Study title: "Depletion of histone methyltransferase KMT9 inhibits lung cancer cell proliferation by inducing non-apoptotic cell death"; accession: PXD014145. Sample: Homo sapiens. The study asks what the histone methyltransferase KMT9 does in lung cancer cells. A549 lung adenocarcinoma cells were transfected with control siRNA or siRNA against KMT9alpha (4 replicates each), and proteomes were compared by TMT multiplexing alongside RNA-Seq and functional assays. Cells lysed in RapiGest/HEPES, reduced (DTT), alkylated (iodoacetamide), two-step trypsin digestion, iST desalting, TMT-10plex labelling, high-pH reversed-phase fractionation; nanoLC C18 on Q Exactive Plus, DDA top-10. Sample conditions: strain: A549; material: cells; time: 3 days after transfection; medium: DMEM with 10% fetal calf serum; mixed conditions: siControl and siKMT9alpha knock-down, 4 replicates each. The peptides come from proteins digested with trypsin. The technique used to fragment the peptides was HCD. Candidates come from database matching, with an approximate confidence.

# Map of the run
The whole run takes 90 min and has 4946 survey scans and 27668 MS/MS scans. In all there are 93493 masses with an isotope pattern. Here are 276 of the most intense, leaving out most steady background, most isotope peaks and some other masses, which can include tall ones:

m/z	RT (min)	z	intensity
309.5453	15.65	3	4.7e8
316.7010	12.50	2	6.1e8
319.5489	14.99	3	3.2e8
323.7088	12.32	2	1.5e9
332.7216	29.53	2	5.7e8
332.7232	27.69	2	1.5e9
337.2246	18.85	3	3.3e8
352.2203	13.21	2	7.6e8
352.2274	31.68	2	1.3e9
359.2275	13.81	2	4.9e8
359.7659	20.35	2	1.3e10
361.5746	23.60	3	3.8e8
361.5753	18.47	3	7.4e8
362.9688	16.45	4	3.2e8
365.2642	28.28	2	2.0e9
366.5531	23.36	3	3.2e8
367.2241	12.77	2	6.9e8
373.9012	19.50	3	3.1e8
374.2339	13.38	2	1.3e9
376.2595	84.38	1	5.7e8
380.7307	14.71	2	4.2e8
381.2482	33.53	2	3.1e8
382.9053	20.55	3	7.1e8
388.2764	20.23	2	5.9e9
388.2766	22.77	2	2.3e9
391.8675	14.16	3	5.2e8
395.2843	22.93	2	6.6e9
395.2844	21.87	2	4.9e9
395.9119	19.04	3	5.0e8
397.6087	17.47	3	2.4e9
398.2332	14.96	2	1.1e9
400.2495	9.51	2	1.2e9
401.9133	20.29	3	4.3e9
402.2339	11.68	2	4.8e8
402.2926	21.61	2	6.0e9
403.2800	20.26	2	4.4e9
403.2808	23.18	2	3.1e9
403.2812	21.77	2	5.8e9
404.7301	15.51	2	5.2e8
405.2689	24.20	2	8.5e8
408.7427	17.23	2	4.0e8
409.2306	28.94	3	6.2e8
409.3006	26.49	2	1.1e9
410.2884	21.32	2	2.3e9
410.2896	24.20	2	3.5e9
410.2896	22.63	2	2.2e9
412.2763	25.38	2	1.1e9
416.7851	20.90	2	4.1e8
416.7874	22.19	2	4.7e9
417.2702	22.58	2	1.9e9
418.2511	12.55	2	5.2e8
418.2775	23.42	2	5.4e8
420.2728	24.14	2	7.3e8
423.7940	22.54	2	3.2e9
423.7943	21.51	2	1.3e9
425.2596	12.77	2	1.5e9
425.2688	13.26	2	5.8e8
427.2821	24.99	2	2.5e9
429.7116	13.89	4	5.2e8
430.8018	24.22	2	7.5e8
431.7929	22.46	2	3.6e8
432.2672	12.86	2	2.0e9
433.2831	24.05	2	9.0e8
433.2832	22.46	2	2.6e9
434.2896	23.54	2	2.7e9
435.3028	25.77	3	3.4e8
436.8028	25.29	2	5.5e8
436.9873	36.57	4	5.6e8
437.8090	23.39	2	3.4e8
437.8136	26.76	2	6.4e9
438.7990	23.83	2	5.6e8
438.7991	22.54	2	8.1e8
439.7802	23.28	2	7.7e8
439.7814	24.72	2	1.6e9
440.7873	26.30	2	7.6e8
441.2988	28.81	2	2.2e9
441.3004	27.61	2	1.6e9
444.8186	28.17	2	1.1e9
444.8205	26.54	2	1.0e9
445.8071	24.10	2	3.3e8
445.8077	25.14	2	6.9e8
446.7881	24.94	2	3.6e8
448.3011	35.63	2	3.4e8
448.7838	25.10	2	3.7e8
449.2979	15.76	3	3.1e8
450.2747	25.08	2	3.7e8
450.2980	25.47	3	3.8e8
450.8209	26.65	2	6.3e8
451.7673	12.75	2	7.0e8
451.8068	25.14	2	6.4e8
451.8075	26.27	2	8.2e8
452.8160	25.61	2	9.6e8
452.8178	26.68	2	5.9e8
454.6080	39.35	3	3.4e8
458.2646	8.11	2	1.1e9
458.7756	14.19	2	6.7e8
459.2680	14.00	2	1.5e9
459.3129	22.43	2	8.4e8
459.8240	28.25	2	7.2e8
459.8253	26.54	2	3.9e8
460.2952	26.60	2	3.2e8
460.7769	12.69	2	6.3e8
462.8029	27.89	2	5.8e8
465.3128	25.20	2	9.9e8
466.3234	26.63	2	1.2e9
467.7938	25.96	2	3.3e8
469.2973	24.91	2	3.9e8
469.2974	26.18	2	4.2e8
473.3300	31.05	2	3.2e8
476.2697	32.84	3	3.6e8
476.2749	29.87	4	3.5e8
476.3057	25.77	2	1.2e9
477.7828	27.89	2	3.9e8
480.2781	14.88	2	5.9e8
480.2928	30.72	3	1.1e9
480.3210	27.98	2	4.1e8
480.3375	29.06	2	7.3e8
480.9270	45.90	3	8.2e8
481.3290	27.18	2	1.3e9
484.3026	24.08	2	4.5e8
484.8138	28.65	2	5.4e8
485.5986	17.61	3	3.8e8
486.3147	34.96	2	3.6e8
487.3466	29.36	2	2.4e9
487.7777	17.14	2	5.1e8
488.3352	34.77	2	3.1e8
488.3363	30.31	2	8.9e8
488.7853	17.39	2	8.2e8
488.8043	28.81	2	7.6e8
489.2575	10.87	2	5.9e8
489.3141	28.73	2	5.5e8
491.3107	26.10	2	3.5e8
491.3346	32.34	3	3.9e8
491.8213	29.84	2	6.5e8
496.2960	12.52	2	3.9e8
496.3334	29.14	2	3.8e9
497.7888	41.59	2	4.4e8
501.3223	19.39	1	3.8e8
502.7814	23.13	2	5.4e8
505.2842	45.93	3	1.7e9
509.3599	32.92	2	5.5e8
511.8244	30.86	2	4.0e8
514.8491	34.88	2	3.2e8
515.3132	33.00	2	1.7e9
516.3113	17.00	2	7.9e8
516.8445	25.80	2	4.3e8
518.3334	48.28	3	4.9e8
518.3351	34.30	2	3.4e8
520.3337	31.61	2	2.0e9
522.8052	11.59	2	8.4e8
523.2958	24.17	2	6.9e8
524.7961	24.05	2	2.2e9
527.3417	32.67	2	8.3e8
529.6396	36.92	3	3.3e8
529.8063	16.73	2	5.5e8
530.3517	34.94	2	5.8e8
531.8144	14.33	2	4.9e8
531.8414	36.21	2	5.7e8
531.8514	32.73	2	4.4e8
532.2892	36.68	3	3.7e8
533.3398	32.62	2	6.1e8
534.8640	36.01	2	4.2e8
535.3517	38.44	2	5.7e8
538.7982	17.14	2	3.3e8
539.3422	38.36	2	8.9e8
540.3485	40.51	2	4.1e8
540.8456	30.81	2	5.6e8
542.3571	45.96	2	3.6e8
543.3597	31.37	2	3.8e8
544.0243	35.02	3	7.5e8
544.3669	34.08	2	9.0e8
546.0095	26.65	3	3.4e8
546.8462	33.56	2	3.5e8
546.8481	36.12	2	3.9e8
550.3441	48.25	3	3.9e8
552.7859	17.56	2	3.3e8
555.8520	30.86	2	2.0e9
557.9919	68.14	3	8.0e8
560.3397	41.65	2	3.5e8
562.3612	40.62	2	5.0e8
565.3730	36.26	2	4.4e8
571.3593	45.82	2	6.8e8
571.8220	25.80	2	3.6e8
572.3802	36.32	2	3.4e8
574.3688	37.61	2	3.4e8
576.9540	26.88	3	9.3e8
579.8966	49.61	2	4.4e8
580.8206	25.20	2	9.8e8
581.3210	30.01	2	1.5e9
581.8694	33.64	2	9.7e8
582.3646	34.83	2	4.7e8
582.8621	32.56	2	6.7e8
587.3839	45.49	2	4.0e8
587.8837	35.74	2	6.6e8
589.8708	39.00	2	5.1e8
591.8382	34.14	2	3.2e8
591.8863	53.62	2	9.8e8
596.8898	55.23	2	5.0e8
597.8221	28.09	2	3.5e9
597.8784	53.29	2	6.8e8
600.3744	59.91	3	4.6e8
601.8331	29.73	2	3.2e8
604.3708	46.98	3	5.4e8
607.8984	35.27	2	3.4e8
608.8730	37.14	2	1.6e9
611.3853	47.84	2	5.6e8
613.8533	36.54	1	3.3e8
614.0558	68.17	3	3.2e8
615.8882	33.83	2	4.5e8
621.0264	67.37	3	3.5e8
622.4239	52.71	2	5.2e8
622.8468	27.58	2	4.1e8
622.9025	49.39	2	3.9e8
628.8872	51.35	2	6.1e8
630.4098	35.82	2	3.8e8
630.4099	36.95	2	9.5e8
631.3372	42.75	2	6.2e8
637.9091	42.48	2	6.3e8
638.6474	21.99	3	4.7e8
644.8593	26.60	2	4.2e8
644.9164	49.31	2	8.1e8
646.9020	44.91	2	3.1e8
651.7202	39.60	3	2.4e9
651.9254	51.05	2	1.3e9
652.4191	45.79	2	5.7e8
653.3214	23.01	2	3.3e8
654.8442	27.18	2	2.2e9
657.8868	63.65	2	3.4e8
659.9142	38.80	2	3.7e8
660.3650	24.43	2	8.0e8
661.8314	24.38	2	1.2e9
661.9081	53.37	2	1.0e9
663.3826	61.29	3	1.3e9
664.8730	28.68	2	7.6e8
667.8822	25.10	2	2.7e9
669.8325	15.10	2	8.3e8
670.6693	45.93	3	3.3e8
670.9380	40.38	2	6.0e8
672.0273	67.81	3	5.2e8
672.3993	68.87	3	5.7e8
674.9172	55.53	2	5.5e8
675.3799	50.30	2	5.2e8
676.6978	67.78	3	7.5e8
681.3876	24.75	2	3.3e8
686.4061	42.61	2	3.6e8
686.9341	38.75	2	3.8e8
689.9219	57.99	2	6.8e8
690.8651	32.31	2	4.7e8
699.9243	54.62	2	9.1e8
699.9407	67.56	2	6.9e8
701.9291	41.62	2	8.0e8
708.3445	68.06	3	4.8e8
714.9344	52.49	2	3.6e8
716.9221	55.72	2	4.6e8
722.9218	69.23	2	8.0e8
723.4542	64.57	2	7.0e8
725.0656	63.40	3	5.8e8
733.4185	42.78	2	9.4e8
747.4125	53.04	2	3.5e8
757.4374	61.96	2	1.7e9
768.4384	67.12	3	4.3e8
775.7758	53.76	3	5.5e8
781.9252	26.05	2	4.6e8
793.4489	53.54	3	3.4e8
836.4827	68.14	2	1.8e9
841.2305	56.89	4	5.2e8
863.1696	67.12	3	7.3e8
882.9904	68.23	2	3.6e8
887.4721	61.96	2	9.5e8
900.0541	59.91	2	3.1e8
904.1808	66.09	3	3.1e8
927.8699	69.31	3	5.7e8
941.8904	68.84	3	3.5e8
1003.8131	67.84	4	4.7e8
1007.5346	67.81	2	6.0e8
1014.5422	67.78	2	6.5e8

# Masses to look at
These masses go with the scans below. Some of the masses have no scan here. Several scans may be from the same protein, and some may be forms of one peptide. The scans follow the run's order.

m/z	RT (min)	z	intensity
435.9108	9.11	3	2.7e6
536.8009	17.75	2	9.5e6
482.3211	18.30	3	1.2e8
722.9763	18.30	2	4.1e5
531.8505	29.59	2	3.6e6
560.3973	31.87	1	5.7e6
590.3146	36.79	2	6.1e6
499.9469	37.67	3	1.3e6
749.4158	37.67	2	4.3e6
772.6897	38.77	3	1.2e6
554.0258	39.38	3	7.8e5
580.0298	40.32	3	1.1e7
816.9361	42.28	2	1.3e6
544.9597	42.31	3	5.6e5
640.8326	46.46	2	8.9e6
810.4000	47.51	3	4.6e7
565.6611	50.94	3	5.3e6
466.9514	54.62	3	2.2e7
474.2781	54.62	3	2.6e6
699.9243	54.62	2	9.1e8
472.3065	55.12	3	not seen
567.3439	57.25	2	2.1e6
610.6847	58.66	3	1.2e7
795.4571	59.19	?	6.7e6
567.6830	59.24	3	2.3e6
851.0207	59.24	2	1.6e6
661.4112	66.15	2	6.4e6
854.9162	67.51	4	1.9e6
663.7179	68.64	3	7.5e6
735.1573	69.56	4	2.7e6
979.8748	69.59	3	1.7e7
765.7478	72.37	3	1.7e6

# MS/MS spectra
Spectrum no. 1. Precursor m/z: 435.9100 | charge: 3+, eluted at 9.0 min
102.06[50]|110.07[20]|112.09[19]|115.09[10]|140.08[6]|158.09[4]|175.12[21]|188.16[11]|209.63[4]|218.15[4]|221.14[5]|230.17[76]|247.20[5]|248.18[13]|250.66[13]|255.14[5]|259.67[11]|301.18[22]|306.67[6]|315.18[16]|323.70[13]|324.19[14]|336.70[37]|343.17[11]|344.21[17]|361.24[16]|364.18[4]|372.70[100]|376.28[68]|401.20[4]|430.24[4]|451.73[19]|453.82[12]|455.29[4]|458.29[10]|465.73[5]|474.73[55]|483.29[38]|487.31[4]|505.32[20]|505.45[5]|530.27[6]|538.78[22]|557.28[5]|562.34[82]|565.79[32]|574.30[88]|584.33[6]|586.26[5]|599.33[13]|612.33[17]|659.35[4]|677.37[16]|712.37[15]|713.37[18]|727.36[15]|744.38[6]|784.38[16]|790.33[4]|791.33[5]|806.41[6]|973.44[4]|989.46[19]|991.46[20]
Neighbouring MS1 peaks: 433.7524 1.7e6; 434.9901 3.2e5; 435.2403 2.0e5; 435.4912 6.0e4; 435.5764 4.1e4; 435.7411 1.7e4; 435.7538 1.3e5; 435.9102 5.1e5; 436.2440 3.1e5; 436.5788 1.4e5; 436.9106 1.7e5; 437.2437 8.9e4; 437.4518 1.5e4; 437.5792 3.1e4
Interpretation: (tmt)-NREDGEK(tmt) (confidence 0.99)
Peak annotations: 102.06: imm(E), 112.09: imm(R-NH3), 230.17: whole tag, 250.66: b2++, 306.67: b3-NH3++, 315.18: b3++, 344.21: b1, 364.18: b4-NH3++, 372.70: b4++, 376.28: y1, 401.20: b5++, 430.24: parent-NH3+++, 465.73: b6++, 483.29: b2-NH3, 487.31: y2-H2O, 505.32: y2, 562.34: y3, 612.33: b3-NH3, 659.35: y4-H2O, 677.37: y4, 727.36: b4-NH3, 744.38: b4, 784.38: b5-NH3, 806.41: y5

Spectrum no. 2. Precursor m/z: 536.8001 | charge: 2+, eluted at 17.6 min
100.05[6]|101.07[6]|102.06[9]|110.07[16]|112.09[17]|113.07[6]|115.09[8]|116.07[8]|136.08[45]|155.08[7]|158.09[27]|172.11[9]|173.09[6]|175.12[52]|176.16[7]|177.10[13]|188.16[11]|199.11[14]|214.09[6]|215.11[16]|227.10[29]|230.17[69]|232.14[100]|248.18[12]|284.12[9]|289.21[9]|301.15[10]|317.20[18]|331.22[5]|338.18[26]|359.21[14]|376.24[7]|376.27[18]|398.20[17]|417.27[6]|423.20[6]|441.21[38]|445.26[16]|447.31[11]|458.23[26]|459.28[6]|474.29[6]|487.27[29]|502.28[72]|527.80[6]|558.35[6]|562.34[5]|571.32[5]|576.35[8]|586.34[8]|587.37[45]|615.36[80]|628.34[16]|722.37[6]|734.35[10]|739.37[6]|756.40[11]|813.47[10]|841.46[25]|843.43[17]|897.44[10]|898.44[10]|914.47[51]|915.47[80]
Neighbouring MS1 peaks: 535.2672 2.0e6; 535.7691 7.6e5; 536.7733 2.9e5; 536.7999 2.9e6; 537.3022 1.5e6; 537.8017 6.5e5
Interpretation: (tmt)-SQGLPEGR (confidence 0.99)
Peak annotations: 101.07: imm(Q), 102.06: imm(E), 112.09: imm(R-NH3), 158.09: y1-NH3, 175.12: y1, 199.11: internal PE-CO, 215.11: y2-NH3, 227.10: internal PE, 230.17: whole tag, 232.14: y2, 284.12: internal PEG, 289.21: a1, 317.20: b1, 417.27: a2, 441.21: y4-NH3, 445.26: b2, 458.23: y4, 474.29: a3, 502.28: b3, 527.80: parent-H2O++, 571.32: y5, 587.37: a4, 615.36: b4, 628.34: y6, 739.37: y7-NH3, 756.40: y7, 813.47: a6, 841.46: b6

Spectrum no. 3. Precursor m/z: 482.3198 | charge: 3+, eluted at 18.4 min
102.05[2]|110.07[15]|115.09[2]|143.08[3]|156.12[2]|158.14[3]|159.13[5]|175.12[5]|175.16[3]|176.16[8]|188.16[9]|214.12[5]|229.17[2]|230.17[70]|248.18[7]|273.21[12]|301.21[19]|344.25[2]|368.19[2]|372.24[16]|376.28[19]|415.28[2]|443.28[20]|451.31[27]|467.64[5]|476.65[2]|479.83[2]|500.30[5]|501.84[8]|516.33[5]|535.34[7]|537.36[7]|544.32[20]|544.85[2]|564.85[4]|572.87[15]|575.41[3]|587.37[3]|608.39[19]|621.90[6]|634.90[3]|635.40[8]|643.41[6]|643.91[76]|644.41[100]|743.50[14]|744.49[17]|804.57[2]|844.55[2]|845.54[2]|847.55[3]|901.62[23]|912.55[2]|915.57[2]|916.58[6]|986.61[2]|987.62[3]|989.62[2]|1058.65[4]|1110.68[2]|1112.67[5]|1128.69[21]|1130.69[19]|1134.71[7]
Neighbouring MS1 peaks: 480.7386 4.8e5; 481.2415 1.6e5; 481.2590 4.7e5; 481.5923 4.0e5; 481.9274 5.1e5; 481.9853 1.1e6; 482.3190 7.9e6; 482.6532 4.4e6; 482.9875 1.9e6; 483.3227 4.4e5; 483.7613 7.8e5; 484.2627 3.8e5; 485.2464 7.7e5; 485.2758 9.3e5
Interpretation: (tmt)-AAATPAK(tmt)K(tmt) (confidence 0.99)
Peak annotations: 230.17: whole tag, 273.21: a1, 301.21: b1, 344.25: a2, 372.24: b2, 376.28: y1, 415.28: a3, 443.28: b3, 451.31: y4++, 501.84: y5++, 516.33: a4, 535.34: b7++, 537.36: y6++, 544.32: b4, 572.87: y7++, 804.57: y3, 901.62: y4

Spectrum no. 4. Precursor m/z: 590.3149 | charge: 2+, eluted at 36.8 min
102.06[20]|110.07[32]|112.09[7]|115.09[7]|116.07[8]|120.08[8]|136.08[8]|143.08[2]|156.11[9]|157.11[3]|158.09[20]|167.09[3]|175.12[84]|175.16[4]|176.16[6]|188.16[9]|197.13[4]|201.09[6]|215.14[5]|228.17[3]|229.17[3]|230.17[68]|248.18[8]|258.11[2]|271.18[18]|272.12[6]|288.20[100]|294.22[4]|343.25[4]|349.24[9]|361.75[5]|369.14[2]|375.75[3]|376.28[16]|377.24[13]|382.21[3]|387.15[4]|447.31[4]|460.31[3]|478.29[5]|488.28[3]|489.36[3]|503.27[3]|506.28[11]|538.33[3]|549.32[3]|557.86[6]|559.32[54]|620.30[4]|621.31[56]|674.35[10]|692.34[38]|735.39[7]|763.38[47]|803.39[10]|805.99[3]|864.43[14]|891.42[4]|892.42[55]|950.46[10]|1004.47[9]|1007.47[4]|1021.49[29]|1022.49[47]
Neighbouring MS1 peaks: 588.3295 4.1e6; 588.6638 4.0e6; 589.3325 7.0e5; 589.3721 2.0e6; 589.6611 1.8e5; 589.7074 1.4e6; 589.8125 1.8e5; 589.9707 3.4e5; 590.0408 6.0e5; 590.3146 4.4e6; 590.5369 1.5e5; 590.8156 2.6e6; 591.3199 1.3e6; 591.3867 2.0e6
Interpretation: (tmt)-FEDAAEIR (confidence 0.99)
Peak annotations: 102.06: imm(E), 112.09: imm(R-NH3), 115.09: internal AA-CO, 120.08: imm(F), 143.08: internal AA, 157.11: y1-H2O, 158.09: y1-NH3, 175.12: y1, 201.09: internal AE, 230.17: whole tag, 258.11: internal DAA, 271.18: y2-NH3, 272.12: internal AAE, 288.20: y2, 349.24: a1, 377.24: b1, 387.15: internal EDAA, 478.29: a2, 488.28: y4, 506.28: b2, 559.32: y5, 621.31: b3, 674.35: y6, 692.34: b4, 735.39: a5, 763.38: b5, 803.39: y7, 864.43: a6, 892.42: b6

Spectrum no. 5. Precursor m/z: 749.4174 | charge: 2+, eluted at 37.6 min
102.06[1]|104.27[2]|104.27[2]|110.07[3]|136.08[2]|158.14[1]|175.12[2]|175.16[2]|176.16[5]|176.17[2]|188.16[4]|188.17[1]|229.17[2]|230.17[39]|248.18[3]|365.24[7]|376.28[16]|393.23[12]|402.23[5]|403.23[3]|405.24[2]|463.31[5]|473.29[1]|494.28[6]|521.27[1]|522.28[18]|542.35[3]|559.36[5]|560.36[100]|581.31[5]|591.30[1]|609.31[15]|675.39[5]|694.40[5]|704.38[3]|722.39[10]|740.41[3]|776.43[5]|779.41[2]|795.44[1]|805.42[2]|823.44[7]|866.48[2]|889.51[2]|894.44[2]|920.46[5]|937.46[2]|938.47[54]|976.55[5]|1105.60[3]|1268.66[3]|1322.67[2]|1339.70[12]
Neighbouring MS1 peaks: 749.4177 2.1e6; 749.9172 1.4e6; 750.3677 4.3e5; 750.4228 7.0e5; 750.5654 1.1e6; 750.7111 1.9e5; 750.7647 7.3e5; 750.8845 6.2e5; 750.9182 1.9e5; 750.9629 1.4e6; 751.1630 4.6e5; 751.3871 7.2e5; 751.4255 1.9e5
Interpretation: (tmt)-YESLTDPSK(tmt) (confidence 0.99)
Peak annotations: 102.06: imm(E), 136.08: imm(Y), 230.17: whole tag, 365.24: a1, 376.28: y1, 393.23: b1, 463.31: y2, 494.28: a2, 522.28: b2, 542.35: y3-H2O, 560.36: y3, 581.31: a3, 591.30: b3-H2O, 609.31: b3, 675.39: y4, 694.40: a4, 704.38: b4-H2O, 722.39: b4, 740.41: parent-H2O++, 776.43: y5, 795.44: a5, 805.42: b5-H2O, 823.44: b5, 889.51: y6, 920.46: b6-H2O, 938.47: b6, 976.55: y7, 1105.60: y8

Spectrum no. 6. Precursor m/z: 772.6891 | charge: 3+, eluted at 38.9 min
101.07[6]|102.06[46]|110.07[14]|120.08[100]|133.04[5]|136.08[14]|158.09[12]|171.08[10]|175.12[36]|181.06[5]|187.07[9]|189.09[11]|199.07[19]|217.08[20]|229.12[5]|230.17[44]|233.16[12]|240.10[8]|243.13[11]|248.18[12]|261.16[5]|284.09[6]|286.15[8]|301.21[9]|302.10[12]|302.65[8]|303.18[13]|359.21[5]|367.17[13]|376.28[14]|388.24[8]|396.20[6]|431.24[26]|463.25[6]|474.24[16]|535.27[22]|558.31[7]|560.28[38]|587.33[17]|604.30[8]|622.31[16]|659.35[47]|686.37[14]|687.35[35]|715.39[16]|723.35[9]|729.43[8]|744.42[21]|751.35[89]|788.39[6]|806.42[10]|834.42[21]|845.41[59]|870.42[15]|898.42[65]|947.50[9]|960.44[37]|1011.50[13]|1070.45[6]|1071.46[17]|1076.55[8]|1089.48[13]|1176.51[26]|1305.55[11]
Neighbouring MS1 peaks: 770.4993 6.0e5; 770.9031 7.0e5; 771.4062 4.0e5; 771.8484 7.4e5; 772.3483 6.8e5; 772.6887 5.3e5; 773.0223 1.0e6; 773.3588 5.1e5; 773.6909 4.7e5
Interpretation: (tmt)-ASM(ox)SEFLESEDGEVEQQR (confidence 0.99)
Peak annotations: 101.07: imm(Q), 102.06: imm(E), 120.08: imm(F), 158.09: y1-NH3, 175.12: y1, 187.07: internal GE, 189.09: internal SE-CO, 199.07: internal SE-H2O, 217.08: internal SE, 229.12: internal EV, 230.17: whole tag, 233.16: internal FL-CO, 243.13: internal LE, 261.16: internal FL, 284.09: internal EDG-H2O, 286.15: y2-NH3, 301.21: b1, 302.10: internal EDG, 303.18: y2, 388.24: b2, 431.24: y3, 535.27: b3, 558.31: b4-CH4SO, 560.28: y4, 604.30: b4-H2O, 622.31: b4, 659.35: y5, 687.35: b5-CH4SO, 723.35: a5, 751.35: b5, 788.39: y6, 834.42: b6-CH4SO, 845.41: y7, 870.42: a6, 898.42: b6, 947.50: b7-CH4SO, 960.44: y8, 1011.50: b7, 1076.55: b8-CH4SO, 1089.48: y9, 1176.51: y10, 1305.55: y11

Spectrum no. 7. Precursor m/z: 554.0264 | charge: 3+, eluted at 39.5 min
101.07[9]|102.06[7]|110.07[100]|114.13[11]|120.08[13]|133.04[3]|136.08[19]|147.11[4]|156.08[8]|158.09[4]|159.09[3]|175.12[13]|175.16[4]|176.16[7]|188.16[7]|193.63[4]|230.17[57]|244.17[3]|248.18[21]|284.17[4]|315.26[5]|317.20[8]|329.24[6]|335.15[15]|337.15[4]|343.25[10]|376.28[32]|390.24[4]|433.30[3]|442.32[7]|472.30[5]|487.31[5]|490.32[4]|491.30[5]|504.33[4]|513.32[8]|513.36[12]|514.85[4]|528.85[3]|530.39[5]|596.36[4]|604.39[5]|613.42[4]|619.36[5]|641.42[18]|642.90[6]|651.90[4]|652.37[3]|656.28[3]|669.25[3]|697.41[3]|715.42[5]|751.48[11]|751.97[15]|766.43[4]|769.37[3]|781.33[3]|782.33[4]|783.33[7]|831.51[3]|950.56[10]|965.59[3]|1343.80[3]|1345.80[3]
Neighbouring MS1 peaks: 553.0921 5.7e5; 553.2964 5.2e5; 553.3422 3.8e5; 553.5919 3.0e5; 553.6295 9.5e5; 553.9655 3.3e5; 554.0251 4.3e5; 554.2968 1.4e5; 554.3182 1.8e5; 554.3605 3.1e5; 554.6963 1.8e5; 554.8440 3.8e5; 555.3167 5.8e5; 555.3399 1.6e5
Interpretation: (tmt)-LK(tmt)EGGLIDK(tmt) (confidence 0.80); (tmt)-LK(tmt)QDLLDK(tmt) (confidence 0.05)
The fragments do not clearly separate these candidates.
Peak annotations, assuming the first: 102.06: imm(E), 230.17: whole tag, 315.26: a1, 343.25: b1, 376.28: y1, 472.30: b5++, 491.30: y2, 528.85: b6++, 604.39: y3, 642.90: b8++, 831.51: y6

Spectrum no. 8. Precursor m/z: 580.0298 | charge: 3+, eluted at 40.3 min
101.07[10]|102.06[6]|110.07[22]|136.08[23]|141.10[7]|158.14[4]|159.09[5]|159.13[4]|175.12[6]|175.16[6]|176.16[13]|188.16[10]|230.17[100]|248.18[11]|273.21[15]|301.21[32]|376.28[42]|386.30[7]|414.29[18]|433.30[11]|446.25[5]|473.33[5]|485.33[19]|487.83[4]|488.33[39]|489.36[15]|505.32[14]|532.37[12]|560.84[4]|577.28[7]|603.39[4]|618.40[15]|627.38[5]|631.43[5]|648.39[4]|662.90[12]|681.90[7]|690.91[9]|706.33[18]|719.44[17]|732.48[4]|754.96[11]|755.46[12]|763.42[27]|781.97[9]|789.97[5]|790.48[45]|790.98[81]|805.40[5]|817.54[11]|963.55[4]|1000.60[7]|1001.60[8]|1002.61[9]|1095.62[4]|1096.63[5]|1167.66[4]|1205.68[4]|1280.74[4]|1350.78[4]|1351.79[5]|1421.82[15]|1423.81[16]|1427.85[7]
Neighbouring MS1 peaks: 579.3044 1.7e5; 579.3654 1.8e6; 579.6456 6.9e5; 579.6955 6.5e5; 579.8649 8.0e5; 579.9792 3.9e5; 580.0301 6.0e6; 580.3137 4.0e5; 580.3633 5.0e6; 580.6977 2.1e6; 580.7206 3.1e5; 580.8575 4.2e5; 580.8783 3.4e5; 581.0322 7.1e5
Interpretation: (tmt)-ALAYDK(tmt)LEK(tmt) (confidence 0.99)
Peak annotations: 102.06: imm(E), 136.08: imm(Y), 230.17: whole tag, 273.21: a1, 301.21: b1, 376.28: y1, 386.30: a2, 414.29: b2, 485.33: b3, 488.33: y4++, 505.32: y2, 560.84: b6++, 618.40: y3, 627.38: y6++, 648.39: b4, 662.90: y7++, 681.90: b8++, 719.44: y8++, 763.42: b5

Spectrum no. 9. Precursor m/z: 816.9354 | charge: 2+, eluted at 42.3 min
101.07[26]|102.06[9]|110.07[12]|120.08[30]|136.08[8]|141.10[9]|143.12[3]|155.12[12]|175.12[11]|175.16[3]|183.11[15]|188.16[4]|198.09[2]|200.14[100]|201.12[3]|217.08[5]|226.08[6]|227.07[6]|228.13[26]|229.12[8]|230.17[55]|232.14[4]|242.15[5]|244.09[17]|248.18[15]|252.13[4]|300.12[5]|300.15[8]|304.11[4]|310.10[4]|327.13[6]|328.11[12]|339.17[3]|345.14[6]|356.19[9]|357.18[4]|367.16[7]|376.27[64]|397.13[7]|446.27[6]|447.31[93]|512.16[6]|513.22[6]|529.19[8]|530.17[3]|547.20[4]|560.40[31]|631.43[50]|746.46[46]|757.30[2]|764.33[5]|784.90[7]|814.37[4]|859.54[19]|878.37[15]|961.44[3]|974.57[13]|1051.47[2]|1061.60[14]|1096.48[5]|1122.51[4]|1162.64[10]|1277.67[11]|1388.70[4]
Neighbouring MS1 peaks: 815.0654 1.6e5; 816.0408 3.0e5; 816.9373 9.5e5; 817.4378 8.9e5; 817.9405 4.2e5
Interpretation: NIQDTSDLDAIAK(tmt) (confidence 0.99)
Peak annotations: 101.07: imm(Q), 200.14: a2, 201.12: internal DL-CO, 217.08: internal DT, 228.13: b2, 229.12: internal DL, 230.17: whole tag, 242.15: internal IQ, 244.09: internal QD, 300.15: internal LDA, 304.11: internal DTS, 327.13: internal QDT-H2O, 339.17: b3-NH3, 345.14: internal QDT, 356.19: b3, 357.18: internal IQD, 376.27: y1, 447.31: y2, 560.40: y3, 631.43: y4, 746.46: y5, 757.30: b7-NH3, 859.54: y6, 974.57: y7, 1061.60: y8, 1162.64: y9, 1277.67: y10, 1388.70: y11-NH3

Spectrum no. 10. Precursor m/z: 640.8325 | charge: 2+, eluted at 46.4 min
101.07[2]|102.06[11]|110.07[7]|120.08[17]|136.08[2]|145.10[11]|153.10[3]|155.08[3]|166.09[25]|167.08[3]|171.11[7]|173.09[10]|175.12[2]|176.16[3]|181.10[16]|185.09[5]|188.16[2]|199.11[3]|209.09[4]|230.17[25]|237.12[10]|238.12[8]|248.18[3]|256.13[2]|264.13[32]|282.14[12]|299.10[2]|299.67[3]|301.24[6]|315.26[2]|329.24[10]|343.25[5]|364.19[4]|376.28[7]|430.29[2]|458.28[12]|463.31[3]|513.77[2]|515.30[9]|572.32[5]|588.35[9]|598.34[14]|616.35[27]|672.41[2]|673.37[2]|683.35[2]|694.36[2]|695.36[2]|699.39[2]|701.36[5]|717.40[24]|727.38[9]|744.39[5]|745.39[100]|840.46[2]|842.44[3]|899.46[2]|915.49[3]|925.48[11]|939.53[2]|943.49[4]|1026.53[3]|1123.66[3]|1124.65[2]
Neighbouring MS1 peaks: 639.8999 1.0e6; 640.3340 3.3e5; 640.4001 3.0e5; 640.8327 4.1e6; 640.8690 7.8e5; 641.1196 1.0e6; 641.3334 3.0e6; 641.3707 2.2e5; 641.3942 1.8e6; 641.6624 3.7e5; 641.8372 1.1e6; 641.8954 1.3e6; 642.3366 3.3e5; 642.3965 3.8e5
Interpretation: (tmt)-VEGTEPTTAF (confidence 0.99)
Peak annotations: 102.06: imm(E), 120.08: imm(F), 145.10: internal TA-CO, 155.08: internal TA-H2O, 166.09: y1, 171.11: internal PT-CO, 173.09: internal TA, 181.10: internal PT-H2O, 199.11: internal PT, 230.17: whole tag, 237.12: y2, 301.24: a1, 329.24: b1, 430.29: a2, 458.28: b2, 515.30: b3, 588.35: a4, 598.34: b4-H2O, 616.35: b4, 717.40: a5, 727.38: b5-H2O, 745.39: b5, 842.44: b6, 915.49: a7, 925.48: b7-H2O, 943.49: b7, 1026.53: b8-H2O

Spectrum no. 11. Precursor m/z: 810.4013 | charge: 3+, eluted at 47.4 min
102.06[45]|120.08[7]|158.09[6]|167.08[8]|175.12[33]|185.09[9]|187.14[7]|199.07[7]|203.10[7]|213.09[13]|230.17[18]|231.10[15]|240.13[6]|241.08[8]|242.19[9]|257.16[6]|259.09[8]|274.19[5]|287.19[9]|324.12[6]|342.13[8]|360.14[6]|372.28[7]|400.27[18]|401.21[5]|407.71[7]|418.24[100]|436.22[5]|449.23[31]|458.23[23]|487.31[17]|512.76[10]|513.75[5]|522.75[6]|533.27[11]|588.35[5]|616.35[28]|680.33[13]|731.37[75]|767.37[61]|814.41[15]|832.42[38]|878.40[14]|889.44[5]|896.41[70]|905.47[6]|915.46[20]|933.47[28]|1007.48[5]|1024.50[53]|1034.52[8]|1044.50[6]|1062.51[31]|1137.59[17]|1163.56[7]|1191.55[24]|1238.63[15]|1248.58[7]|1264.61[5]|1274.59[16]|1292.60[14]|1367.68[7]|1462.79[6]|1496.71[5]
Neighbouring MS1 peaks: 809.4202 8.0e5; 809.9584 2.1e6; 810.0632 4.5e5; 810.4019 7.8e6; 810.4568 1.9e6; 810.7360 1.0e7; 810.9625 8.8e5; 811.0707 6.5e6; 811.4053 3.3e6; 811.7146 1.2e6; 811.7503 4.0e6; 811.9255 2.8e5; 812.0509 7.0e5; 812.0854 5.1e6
Interpretation: GLSEDTTEETLK(tmt)ESFDGSVR (confidence 0.90)
Peak annotations: 102.06: imm(E), 120.08: imm(F), 158.09: y1-NH3, 175.12: y1, 230.17: whole tag, 240.13: b3-H2O, 257.16: y2-NH3, 274.19: y2, 342.13: internal TEE-H2O, 360.14: internal TEE, 401.21: y4-NH3, 418.24: y4, 533.27: y5, 680.33: y6, 767.37: y7, 878.40: y8-H2O, 896.41: y8

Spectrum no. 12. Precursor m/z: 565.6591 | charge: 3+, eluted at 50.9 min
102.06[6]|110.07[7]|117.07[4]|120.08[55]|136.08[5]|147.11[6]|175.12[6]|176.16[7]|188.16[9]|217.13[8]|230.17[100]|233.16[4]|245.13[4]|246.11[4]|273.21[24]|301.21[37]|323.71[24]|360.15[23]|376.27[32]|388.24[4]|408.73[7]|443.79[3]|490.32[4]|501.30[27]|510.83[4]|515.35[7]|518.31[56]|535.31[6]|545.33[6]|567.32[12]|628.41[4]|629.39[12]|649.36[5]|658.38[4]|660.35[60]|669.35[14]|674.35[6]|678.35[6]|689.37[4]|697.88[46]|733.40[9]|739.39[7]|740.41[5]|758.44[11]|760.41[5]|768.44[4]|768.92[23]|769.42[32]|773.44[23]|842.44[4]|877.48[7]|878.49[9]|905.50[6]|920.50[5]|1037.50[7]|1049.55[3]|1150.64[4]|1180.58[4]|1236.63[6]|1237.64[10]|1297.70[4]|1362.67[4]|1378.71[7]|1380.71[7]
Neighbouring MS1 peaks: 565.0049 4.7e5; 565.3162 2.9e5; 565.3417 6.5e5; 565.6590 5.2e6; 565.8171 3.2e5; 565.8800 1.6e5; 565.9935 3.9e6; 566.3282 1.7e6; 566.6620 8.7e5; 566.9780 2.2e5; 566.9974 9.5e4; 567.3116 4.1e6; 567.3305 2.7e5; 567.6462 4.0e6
Interpretation: (tmt)-APFDLFENRK(tmt) (confidence 0.99)
Peak annotations: 102.06: imm(E), 120.08: imm(F), 217.13: internal PF-CO, 230.17: whole tag, 245.13: internal PF, 273.21: a1, 301.21: b1, 323.71: y3++, 360.15: internal PFD, 376.27: y1, 388.24: y4++, 515.35: y2-NH3, 518.31: y6++, 545.33: b3, 629.39: y3-NH3, 649.36: y8++, 660.35: b4, 689.37: y9-NH3++, 697.88: y9++, 758.44: y4-NH3, 773.44: b5, 905.50: y5-NH3, 920.50: b6, 1049.55: b7, 1150.64: y7, 1297.70: y8

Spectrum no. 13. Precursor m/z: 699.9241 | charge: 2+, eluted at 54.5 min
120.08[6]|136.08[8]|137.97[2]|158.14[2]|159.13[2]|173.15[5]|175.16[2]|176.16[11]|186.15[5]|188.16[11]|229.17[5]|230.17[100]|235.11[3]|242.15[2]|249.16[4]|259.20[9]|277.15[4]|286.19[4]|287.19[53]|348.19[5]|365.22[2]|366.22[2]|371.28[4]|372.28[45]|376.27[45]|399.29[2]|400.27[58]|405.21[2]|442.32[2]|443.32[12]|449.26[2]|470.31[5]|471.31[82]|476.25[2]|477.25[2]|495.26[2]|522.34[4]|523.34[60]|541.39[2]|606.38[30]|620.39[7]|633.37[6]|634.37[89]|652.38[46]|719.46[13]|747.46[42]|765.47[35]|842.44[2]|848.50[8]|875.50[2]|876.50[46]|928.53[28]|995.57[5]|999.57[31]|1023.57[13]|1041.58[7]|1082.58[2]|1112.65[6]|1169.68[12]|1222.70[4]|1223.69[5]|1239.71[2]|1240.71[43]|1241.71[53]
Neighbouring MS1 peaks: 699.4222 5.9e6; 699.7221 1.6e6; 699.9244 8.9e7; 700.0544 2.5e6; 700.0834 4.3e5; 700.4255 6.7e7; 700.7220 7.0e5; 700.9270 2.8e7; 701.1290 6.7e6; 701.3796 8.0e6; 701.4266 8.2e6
Interpretation: (tmt)-GIAYIEFK(tmt) (confidence 0.99)
Peak annotations: 120.08: imm(F), 136.08: imm(Y), 230.17: whole tag, 235.11: internal AY, 249.16: internal YI-CO, 259.20: a1, 277.15: internal YI, 287.19: b1, 348.19: internal IAY, 372.28: a2, 376.27: y1, 400.27: b2, 443.32: a3, 471.31: b3, 523.34: y2, 606.38: a4, 634.37: b4, 652.38: y3, 719.46: a5, 747.46: b5, 765.47: y4, 848.50: a6, 876.50: b6, 928.53: y5, 995.57: a7, 999.57: y6, 1023.57: b7, 1112.65: y7

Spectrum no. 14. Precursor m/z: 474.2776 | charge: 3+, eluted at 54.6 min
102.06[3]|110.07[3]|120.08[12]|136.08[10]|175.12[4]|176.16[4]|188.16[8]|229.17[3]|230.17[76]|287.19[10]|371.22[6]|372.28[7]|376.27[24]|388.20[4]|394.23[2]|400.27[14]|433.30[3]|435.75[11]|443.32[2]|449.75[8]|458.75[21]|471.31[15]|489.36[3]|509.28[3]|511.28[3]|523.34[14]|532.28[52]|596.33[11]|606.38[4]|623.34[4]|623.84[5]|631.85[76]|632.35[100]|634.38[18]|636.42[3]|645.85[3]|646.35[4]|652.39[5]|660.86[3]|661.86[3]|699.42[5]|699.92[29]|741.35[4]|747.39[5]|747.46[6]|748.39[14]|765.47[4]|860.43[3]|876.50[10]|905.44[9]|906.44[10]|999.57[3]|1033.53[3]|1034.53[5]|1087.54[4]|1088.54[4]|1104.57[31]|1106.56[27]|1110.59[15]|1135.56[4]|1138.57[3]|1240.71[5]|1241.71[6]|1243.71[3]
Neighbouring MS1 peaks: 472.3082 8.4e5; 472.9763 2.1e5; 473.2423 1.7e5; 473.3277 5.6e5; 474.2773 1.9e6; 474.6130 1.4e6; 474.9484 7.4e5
Compared with scan 13, this peptide measures about 21.98 Da heavier. Shared peaks include that scan's b1, b2, b3, b4, b5, y1 and y2.
Interpretation: (tmt)-GIAYIEFK(tmt) with a sodium ion in place of a proton (+21.982 Da) (unlocalised) (confidence 0.90)
Peak annotations: 120.08: imm(F), 136.08: imm(Y), 230.17: whole tag, 287.19: b1, 372.28: a2, 376.27: y1, 394.23: y4++, 400.27: b2, 443.32: a3, 471.31: b3, 511.28: y6++, 523.34: y2, 606.38: a4, 634.38: b4, 747.46: b5

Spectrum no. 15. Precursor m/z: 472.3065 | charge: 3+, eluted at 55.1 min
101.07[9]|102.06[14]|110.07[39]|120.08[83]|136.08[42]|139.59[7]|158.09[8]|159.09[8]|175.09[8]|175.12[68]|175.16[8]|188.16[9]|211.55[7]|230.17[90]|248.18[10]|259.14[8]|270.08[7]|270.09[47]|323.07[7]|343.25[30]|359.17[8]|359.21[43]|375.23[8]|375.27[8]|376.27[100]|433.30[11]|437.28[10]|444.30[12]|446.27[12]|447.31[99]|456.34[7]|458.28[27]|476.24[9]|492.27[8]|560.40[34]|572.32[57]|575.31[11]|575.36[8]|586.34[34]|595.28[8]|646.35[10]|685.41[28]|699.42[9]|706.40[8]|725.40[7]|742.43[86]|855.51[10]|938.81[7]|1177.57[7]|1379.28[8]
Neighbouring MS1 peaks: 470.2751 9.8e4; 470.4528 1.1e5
Interpretation: (tmt)-EVNLGLLAK(tmt) (confidence 0.99)
Peak annotations: 102.06: imm(E), 230.17: whole tag, 359.21: b1, 376.27: y1, 447.31: y2, 458.28: b2, 560.40: y3, 572.32: b3, 685.41: b4, 725.40: b5-NH3, 742.43: b5, 855.51: b6

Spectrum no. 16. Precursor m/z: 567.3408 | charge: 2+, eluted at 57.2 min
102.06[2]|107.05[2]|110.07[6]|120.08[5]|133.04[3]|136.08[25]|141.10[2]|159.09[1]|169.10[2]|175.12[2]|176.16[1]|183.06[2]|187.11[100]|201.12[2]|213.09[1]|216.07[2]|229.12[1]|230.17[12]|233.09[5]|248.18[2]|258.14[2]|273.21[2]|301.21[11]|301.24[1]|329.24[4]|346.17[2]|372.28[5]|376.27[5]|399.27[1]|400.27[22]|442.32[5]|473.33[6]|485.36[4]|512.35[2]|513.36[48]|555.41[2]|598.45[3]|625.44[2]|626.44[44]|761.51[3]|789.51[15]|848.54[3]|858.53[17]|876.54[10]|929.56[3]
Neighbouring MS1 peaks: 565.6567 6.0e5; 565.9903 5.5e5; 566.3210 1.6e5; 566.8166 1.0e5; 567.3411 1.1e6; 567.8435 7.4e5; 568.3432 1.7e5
Interpretation: (tmt)-AVLLYSAPA (confidence 0.99)
Peak annotations: 136.08: imm(Y), 169.10: y2-H2O, 187.11: y2, 230.17: whole tag, 258.14: y3, 273.21: a1, 301.21: b1, 372.28: a2, 400.27: b2, 485.36: a3, 513.36: b3, 598.45: a4, 626.44: b4, 761.51: a5, 789.51: b5, 848.54: a6, 858.53: b6-H2O, 876.54: b6, 929.56: b7-H2O

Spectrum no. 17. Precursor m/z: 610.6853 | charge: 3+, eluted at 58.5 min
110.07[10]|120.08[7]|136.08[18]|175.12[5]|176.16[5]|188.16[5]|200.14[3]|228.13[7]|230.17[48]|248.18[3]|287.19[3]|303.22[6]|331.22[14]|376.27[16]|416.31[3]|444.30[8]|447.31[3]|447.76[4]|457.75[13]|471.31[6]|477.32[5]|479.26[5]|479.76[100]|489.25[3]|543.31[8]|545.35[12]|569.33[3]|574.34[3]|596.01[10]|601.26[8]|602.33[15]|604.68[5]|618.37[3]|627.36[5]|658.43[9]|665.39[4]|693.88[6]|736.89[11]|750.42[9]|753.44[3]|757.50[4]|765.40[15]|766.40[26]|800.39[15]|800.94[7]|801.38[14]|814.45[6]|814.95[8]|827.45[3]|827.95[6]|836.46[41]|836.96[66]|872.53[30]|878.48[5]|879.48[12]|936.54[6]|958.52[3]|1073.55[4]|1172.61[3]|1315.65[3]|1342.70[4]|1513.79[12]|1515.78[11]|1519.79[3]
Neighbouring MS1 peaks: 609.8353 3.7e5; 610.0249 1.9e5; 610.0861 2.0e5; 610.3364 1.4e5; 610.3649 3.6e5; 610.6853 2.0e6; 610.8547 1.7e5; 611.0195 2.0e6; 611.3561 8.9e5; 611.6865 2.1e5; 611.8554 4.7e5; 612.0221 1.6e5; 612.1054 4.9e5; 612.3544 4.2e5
Interpretation: none found

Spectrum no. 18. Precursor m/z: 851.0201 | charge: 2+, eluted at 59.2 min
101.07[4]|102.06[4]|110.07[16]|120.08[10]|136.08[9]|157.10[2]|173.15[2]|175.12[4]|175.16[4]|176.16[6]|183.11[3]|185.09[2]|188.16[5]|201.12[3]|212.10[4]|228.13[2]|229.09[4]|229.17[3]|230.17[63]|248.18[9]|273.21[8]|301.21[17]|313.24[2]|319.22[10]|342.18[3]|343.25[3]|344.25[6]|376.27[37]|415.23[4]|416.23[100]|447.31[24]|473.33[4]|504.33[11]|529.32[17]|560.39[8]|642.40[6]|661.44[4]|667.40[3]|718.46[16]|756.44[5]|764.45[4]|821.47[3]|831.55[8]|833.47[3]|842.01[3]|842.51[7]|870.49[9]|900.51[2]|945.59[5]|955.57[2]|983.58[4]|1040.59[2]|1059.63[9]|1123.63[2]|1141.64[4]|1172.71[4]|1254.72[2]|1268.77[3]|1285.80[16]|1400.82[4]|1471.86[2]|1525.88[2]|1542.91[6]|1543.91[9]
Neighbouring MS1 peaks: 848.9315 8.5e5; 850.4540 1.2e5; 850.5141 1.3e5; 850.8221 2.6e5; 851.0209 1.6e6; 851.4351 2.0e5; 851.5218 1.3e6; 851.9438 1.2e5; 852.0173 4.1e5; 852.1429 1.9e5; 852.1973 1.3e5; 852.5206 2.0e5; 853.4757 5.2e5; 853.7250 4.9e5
Interpretation: (tmt)-ADLINNLGTIAK(tmt) (confidence 0.99)
Peak annotations: 228.13: internal IN, 229.09: internal NN, 230.17: whole tag, 273.21: a1, 301.21: b1, 342.18: internal INN, 376.27: y1, 416.23: b2, 447.31: y2, 529.32: b3, 560.39: y3, 642.40: b4, 661.44: y4, 718.46: y5, 756.44: b5, 831.55: y6, 842.01: parent-H2O++, 842.51: parent-NH3++, 870.49: b6, 945.59: y7, 955.57: a7, 983.58: b7, 1040.59: b8, 1059.63: y8, 1123.63: b9-H2O, 1141.64: b9, 1172.71: y9, 1254.72: b10, 1268.77: y10-NH3, 1285.80: y10, 1400.82: y11

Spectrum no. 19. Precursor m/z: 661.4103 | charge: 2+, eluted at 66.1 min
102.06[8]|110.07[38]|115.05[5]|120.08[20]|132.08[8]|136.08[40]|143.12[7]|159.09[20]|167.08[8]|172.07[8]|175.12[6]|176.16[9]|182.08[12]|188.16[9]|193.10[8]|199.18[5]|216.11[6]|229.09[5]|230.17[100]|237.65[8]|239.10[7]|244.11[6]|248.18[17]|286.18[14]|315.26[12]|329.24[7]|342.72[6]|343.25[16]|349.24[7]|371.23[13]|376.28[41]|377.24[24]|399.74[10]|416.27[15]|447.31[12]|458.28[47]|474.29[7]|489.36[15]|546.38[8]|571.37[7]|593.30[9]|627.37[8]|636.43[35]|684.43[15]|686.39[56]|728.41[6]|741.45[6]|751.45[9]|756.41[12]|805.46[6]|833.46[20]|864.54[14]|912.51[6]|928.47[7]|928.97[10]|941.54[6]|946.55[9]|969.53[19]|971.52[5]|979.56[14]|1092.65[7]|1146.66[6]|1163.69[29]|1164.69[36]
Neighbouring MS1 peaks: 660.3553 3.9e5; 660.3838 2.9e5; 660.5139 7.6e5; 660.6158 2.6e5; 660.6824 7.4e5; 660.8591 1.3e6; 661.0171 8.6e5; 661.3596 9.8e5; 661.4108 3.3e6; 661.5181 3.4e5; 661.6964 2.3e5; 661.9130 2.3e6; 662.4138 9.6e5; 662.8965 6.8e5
Interpretation: (tmt)-LDLDFLK(tmt) (confidence 0.99)
Peak annotations: 120.08: imm(F), 230.17: whole tag, 315.26: a1, 343.25: b1, 376.28: y1, 458.28: b2, 489.36: y2, 571.37: b3, 636.43: y3, 686.39: b4, 751.45: y4, 805.46: a5, 833.46: b5, 864.54: y5, 946.55: b6, 979.56: y6

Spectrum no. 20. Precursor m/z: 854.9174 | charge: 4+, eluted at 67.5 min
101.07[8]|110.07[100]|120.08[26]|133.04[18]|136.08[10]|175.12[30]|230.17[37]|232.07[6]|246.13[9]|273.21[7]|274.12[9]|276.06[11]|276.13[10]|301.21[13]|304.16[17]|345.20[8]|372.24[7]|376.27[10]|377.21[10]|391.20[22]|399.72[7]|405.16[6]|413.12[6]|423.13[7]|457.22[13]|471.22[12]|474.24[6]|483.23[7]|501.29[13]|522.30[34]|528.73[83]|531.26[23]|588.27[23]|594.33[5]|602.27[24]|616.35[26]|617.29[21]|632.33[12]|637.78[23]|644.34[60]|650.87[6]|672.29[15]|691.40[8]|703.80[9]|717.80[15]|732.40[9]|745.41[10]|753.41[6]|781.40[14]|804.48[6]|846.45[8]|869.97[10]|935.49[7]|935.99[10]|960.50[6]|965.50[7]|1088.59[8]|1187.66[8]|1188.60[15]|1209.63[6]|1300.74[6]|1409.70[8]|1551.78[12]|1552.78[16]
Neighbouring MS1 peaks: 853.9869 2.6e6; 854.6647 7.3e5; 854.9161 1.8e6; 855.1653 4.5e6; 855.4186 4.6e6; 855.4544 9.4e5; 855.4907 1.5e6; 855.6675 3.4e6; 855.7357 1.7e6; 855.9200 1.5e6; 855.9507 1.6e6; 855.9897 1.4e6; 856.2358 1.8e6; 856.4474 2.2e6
Interpretation: (tmt)-DEGLHC(cam)DFAC(cam)LMFQYLVNK(tmt)PSEER (confidence 0.99)
Peak annotations: 101.07: imm(Q), 110.07: imm(H), 120.08: imm(F), 133.04: imm(C(cam)), 136.08: imm(Y), 175.12: y1, 230.17: whole tag, 232.07: internal AC(cam), 246.13: internal C(cam)L-CO, 274.12: internal C(cam)L, 276.06: internal C(cam)D, 276.13: internal FQ, 304.16: y2, 345.20: b1, 391.20: b5++, 405.16: internal C(cam)LM, 413.12: internal HC(cam)D, 423.13: internal C(cam)DF, 471.22: b6++, 474.24: b2, 528.73: b7++, 531.26: b3, 594.33: y8++, 602.27: b8++, 616.35: a4, 617.29: y5, 637.78: b9++, 644.34: b4, 650.87: y9++, 717.80: b10++, 732.40: y10++, 753.41: a5, 781.40: b5, 869.97: y12++, 935.49: y13++, 935.99: y13++ 13C, 1088.59: y7, 1187.66: y8, 1300.74: y9

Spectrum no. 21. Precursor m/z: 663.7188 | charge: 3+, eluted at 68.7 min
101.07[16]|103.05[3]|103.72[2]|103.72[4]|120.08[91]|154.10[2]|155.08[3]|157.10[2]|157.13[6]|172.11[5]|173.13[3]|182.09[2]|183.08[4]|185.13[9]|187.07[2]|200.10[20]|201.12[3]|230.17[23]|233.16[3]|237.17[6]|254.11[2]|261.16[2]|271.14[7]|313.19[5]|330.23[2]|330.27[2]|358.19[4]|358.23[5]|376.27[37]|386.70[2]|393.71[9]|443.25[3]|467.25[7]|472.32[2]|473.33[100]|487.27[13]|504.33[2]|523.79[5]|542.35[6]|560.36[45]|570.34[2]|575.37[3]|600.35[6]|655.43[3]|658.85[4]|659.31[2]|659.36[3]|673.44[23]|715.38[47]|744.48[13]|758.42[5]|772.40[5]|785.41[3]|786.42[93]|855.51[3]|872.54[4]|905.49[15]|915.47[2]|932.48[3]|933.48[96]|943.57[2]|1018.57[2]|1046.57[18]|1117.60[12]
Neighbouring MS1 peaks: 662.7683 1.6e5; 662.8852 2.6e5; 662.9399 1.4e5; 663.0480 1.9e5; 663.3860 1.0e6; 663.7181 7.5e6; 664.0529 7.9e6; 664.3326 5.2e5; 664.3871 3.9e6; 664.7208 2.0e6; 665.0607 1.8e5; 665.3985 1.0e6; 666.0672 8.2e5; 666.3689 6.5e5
Interpretation: (tmt)-QELDAFLAQALSPK(tmt) (confidence 0.99)
Peak annotations: 101.07: imm(Q), 120.08: imm(F), 157.13: internal LA-CO, 172.11: internal AQ-CO, 173.13: internal LS-CO, 185.13: internal LA, 187.07: internal DA, 200.10: internal AQ, 201.12: internal LS, 230.17: whole tag, 233.16: internal FL-CO, 237.17: y2++, 261.16: internal FL, 271.14: internal AQA, 313.19: internal LAQ, 330.23: a1, 358.23: b1, 376.27: y1, 473.33: y2, 487.27: b2, 542.35: y3-H2O, 560.36: y3, 600.35: b3, 655.43: y4-H2O, 673.44: y4, 715.38: b4, 744.48: y5, 758.42: a5, 786.42: b5, 855.51: y6-NH3, 872.54: y6, 905.49: a6, 915.47: b6-H2O, 933.48: b6, 943.57: y7, 1018.57: a7, 1046.57: b7, 1117.60: b8

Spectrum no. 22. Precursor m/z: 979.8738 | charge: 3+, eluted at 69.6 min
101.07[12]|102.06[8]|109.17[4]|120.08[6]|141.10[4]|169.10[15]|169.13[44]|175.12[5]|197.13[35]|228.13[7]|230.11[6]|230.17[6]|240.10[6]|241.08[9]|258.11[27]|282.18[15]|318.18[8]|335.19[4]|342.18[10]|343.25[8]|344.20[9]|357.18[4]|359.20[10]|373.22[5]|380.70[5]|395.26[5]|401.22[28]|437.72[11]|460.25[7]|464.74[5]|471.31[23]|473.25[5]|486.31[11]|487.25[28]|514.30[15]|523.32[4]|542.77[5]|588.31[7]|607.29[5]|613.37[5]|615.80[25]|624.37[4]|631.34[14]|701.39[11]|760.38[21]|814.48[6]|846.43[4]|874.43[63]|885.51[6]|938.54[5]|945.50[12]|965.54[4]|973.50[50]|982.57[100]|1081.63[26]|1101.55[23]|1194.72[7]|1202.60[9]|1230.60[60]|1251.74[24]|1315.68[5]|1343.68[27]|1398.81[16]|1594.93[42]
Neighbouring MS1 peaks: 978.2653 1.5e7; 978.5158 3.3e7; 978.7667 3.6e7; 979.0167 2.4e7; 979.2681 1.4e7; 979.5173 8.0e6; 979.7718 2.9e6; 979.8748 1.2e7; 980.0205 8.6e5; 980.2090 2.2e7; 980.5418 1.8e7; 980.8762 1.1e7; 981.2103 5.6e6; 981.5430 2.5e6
Interpretation: (tmt)-LQC(cam)ENVQEIPVFGIVPAIIQTPSR (confidence 0.99)
Peak annotations: 101.07: imm(Q), 102.06: imm(E), 120.08: imm(F), 141.10: internal PA-CO, 169.10: internal PA, 169.13: internal PV-CO, 175.12: y1, 197.13: internal PV, 228.13: internal VQ, 230.11: internal QT, 230.17: whole tag, 240.10: internal QE-H2O, 258.11: internal QE, 282.18: internal PAI, 318.18: internal FGI, 342.18: y3-NH3, 343.25: b1, 344.20: internal PVF, 357.18: internal VQE, 359.20: y3, 395.26: internal PAII, 401.22: internal PVFG, 460.25: y4, 471.31: b2, 514.30: internal PVFGI, 523.32: internal PAIIQ, 588.31: y5, 613.37: internal PVFGIV, 624.37: internal PAIIQT, 631.34: b3, 701.39: y6, 760.38: b4, 814.48: y7, 846.43: a5, 874.43: b5, 885.51: y8, 945.50: a6, 965.54: y9-NH3, 973.50: b6, 982.57: y9, 1081.63: y10, 1101.55: b7, 1194.72: y11, 1202.60: a8, 1230.60: b8, 1251.74: y12, 1315.68: a9, 1343.68: b9, 1398.81: y13, 1594.93: y15

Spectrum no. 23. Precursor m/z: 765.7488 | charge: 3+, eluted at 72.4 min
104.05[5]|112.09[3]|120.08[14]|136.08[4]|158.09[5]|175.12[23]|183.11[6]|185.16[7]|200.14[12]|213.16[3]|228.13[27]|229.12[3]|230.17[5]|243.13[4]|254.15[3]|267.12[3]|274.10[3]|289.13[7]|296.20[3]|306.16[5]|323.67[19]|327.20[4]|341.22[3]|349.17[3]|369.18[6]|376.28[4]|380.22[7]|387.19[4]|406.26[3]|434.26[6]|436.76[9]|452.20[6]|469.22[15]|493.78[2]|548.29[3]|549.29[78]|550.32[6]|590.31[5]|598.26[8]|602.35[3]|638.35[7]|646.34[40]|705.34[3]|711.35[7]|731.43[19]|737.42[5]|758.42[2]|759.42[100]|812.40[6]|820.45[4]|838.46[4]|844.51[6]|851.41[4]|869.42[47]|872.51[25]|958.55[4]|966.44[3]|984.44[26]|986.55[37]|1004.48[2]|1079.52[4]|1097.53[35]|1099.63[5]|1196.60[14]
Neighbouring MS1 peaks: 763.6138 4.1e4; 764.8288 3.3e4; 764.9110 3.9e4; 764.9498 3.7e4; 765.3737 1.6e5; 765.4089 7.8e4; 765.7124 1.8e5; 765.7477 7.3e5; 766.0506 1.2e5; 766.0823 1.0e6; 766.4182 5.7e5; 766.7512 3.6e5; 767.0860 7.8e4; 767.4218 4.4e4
Interpretation: (tmt)-GFDPLLNLVLDGTIEYMR (confidence 0.99)
Peak annotations: 104.05: imm(M), 112.09: imm(R-NH3), 120.08: imm(F), 136.08: imm(Y), 158.09: y1-NH3, 175.12: y1, 185.16: internal LV-CO, 200.14: internal LN-CO, 213.16: internal LV, 228.13: internal LN, 229.12: internal LD, 230.17: whole tag, 243.13: internal IE, 274.10: internal DGT, 289.13: y2-NH3, 306.16: y2, 327.20: internal NLV, 341.22: internal LLN, 387.19: internal LDGT, 406.26: a2, 434.26: b2, 452.20: y3-NH3, 469.22: y3, 549.29: b3, 598.26: y4, 646.34: b4, 711.35: y5, 731.43: a5, 759.42: b5, 812.40: y6, 844.51: a6, 851.41: y7-H2O, 869.42: y7, 872.51: b6, 958.55: a7, 966.44: y8-H2O, 984.44: y8, 986.55: b7, 1079.52: y9-H2O, 1097.53: y9, 1099.63: b8, 1196.60: y10

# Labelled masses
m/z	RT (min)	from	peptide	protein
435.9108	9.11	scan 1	(tmt)-NREDGEK(tmt)	SUZ12
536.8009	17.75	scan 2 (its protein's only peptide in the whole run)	(tmt)-SQGLPEGR	DUS2 (rests on one peptide)
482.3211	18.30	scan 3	(tmt)-AAATPAK(tmt)K(tmt)	NCL
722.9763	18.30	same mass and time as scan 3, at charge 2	(tmt)-AAATPAK(tmt)K(tmt)	NCL
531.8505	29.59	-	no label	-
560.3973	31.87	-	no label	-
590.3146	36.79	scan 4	(tmt)-FEDAAEIR	NCL
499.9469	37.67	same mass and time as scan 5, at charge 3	(tmt)-YESLTDPSK(tmt)	HSP90AA1 (or a close relative)
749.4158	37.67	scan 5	(tmt)-YESLTDPSK(tmt)	HSP90AA1 (or a close relative)
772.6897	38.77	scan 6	(tmt)-ASM(ox)SEFLESEDGEVEQQR	SUZ12
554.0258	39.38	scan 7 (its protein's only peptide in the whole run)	(tmt)-LK(tmt)EGGLIDK(tmt) (uncertain)	KAT2A, if the peptide is right (rests on one peptide)
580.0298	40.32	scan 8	(tmt)-ALAYDK(tmt)LEK(tmt)	MYH10
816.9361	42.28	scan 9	NIQDTSDLDAIAK(tmt)	FAM120A
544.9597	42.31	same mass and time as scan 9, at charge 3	NIQDTSDLDAIAK(tmt)	FAM120A
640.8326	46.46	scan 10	(tmt)-VEGTEPTTAF	NCL
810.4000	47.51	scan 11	GLSEDTTEETLK(tmt)ESFDGSVR	NCL
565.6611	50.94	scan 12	(tmt)-APFDLFENRK(tmt)	HSP90AA1
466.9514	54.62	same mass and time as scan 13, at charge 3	(tmt)-GIAYIEFK(tmt)	NCL
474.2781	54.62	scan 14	(tmt)-GIAYIEFK(tmt) + a sodium ion in place of a proton (+21.982 Da) (site open)	NCL
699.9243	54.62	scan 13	(tmt)-GIAYIEFK(tmt)	NCL
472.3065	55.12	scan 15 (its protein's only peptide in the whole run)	(tmt)-EVNLGLLAK(tmt)	PARP4 (rests on one peptide)
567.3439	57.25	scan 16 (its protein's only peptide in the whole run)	(tmt)-AVLLYSAPA	ENGASE (rests on one peptide)
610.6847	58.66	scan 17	no label	-
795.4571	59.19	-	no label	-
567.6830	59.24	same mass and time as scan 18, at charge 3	(tmt)-ADLINNLGTIAK(tmt)	HSP90AA1 (or a close relative)
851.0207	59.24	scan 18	(tmt)-ADLINNLGTIAK(tmt)	HSP90AA1 (or a close relative)
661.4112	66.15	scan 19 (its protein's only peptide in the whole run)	(tmt)-LDLDFLK(tmt)	KANK1 (or a close relative) (rests on one peptide)
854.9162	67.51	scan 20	(tmt)-DEGLHC(cam)DFAC(cam)LMFQYLVNK(tmt)PSEER	RRM2B
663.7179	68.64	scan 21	(tmt)-QELDAFLAQALSPK(tmt)	FAM120A
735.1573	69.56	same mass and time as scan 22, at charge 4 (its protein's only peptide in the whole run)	(tmt)-LQC(cam)ENVQEIPVFGIVPAIIQTPSR	ADAM9 (rests on one peptide)
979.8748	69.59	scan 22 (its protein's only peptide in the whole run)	(tmt)-LQC(cam)ENVQEIPVFGIVPAIIQTPSR	ADAM9 (rests on one peptide)
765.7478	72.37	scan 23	(tmt)-GFDPLLNLVLDGTIEYMR	LSM7

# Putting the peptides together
- Scans 1 and 6: 2 peptides of Polycomb protein SUZ12 (SUZ12, Q15022). These scans cover residues 287-293 and 538-555 of its 739 residues.
- Scans 3, 4, 10, 11, 13 and 14: 5 peptides of Nucleolin (NCL, P19338). These scans cover residues 89-96, 298-307, 413-420, 430-437 and 578-597 of its 710 residues.
- Scans 5, 12 and 18: 3 peptides of Heat shock protein HSP 90-alpha (HSP90AA1, P07900). These scans cover residues 61-69, 101-112 and 347-356 of its 732 residues. 2 of the peptides could also come from a close relative.
- Scans 9 and 21: 2 peptides of Constitutive coactivator of PPAR-gamma-like protein 1 (FAM120A, Q9NZB2). These scans cover residues 292-304 and 734-747 of its 1118 residues.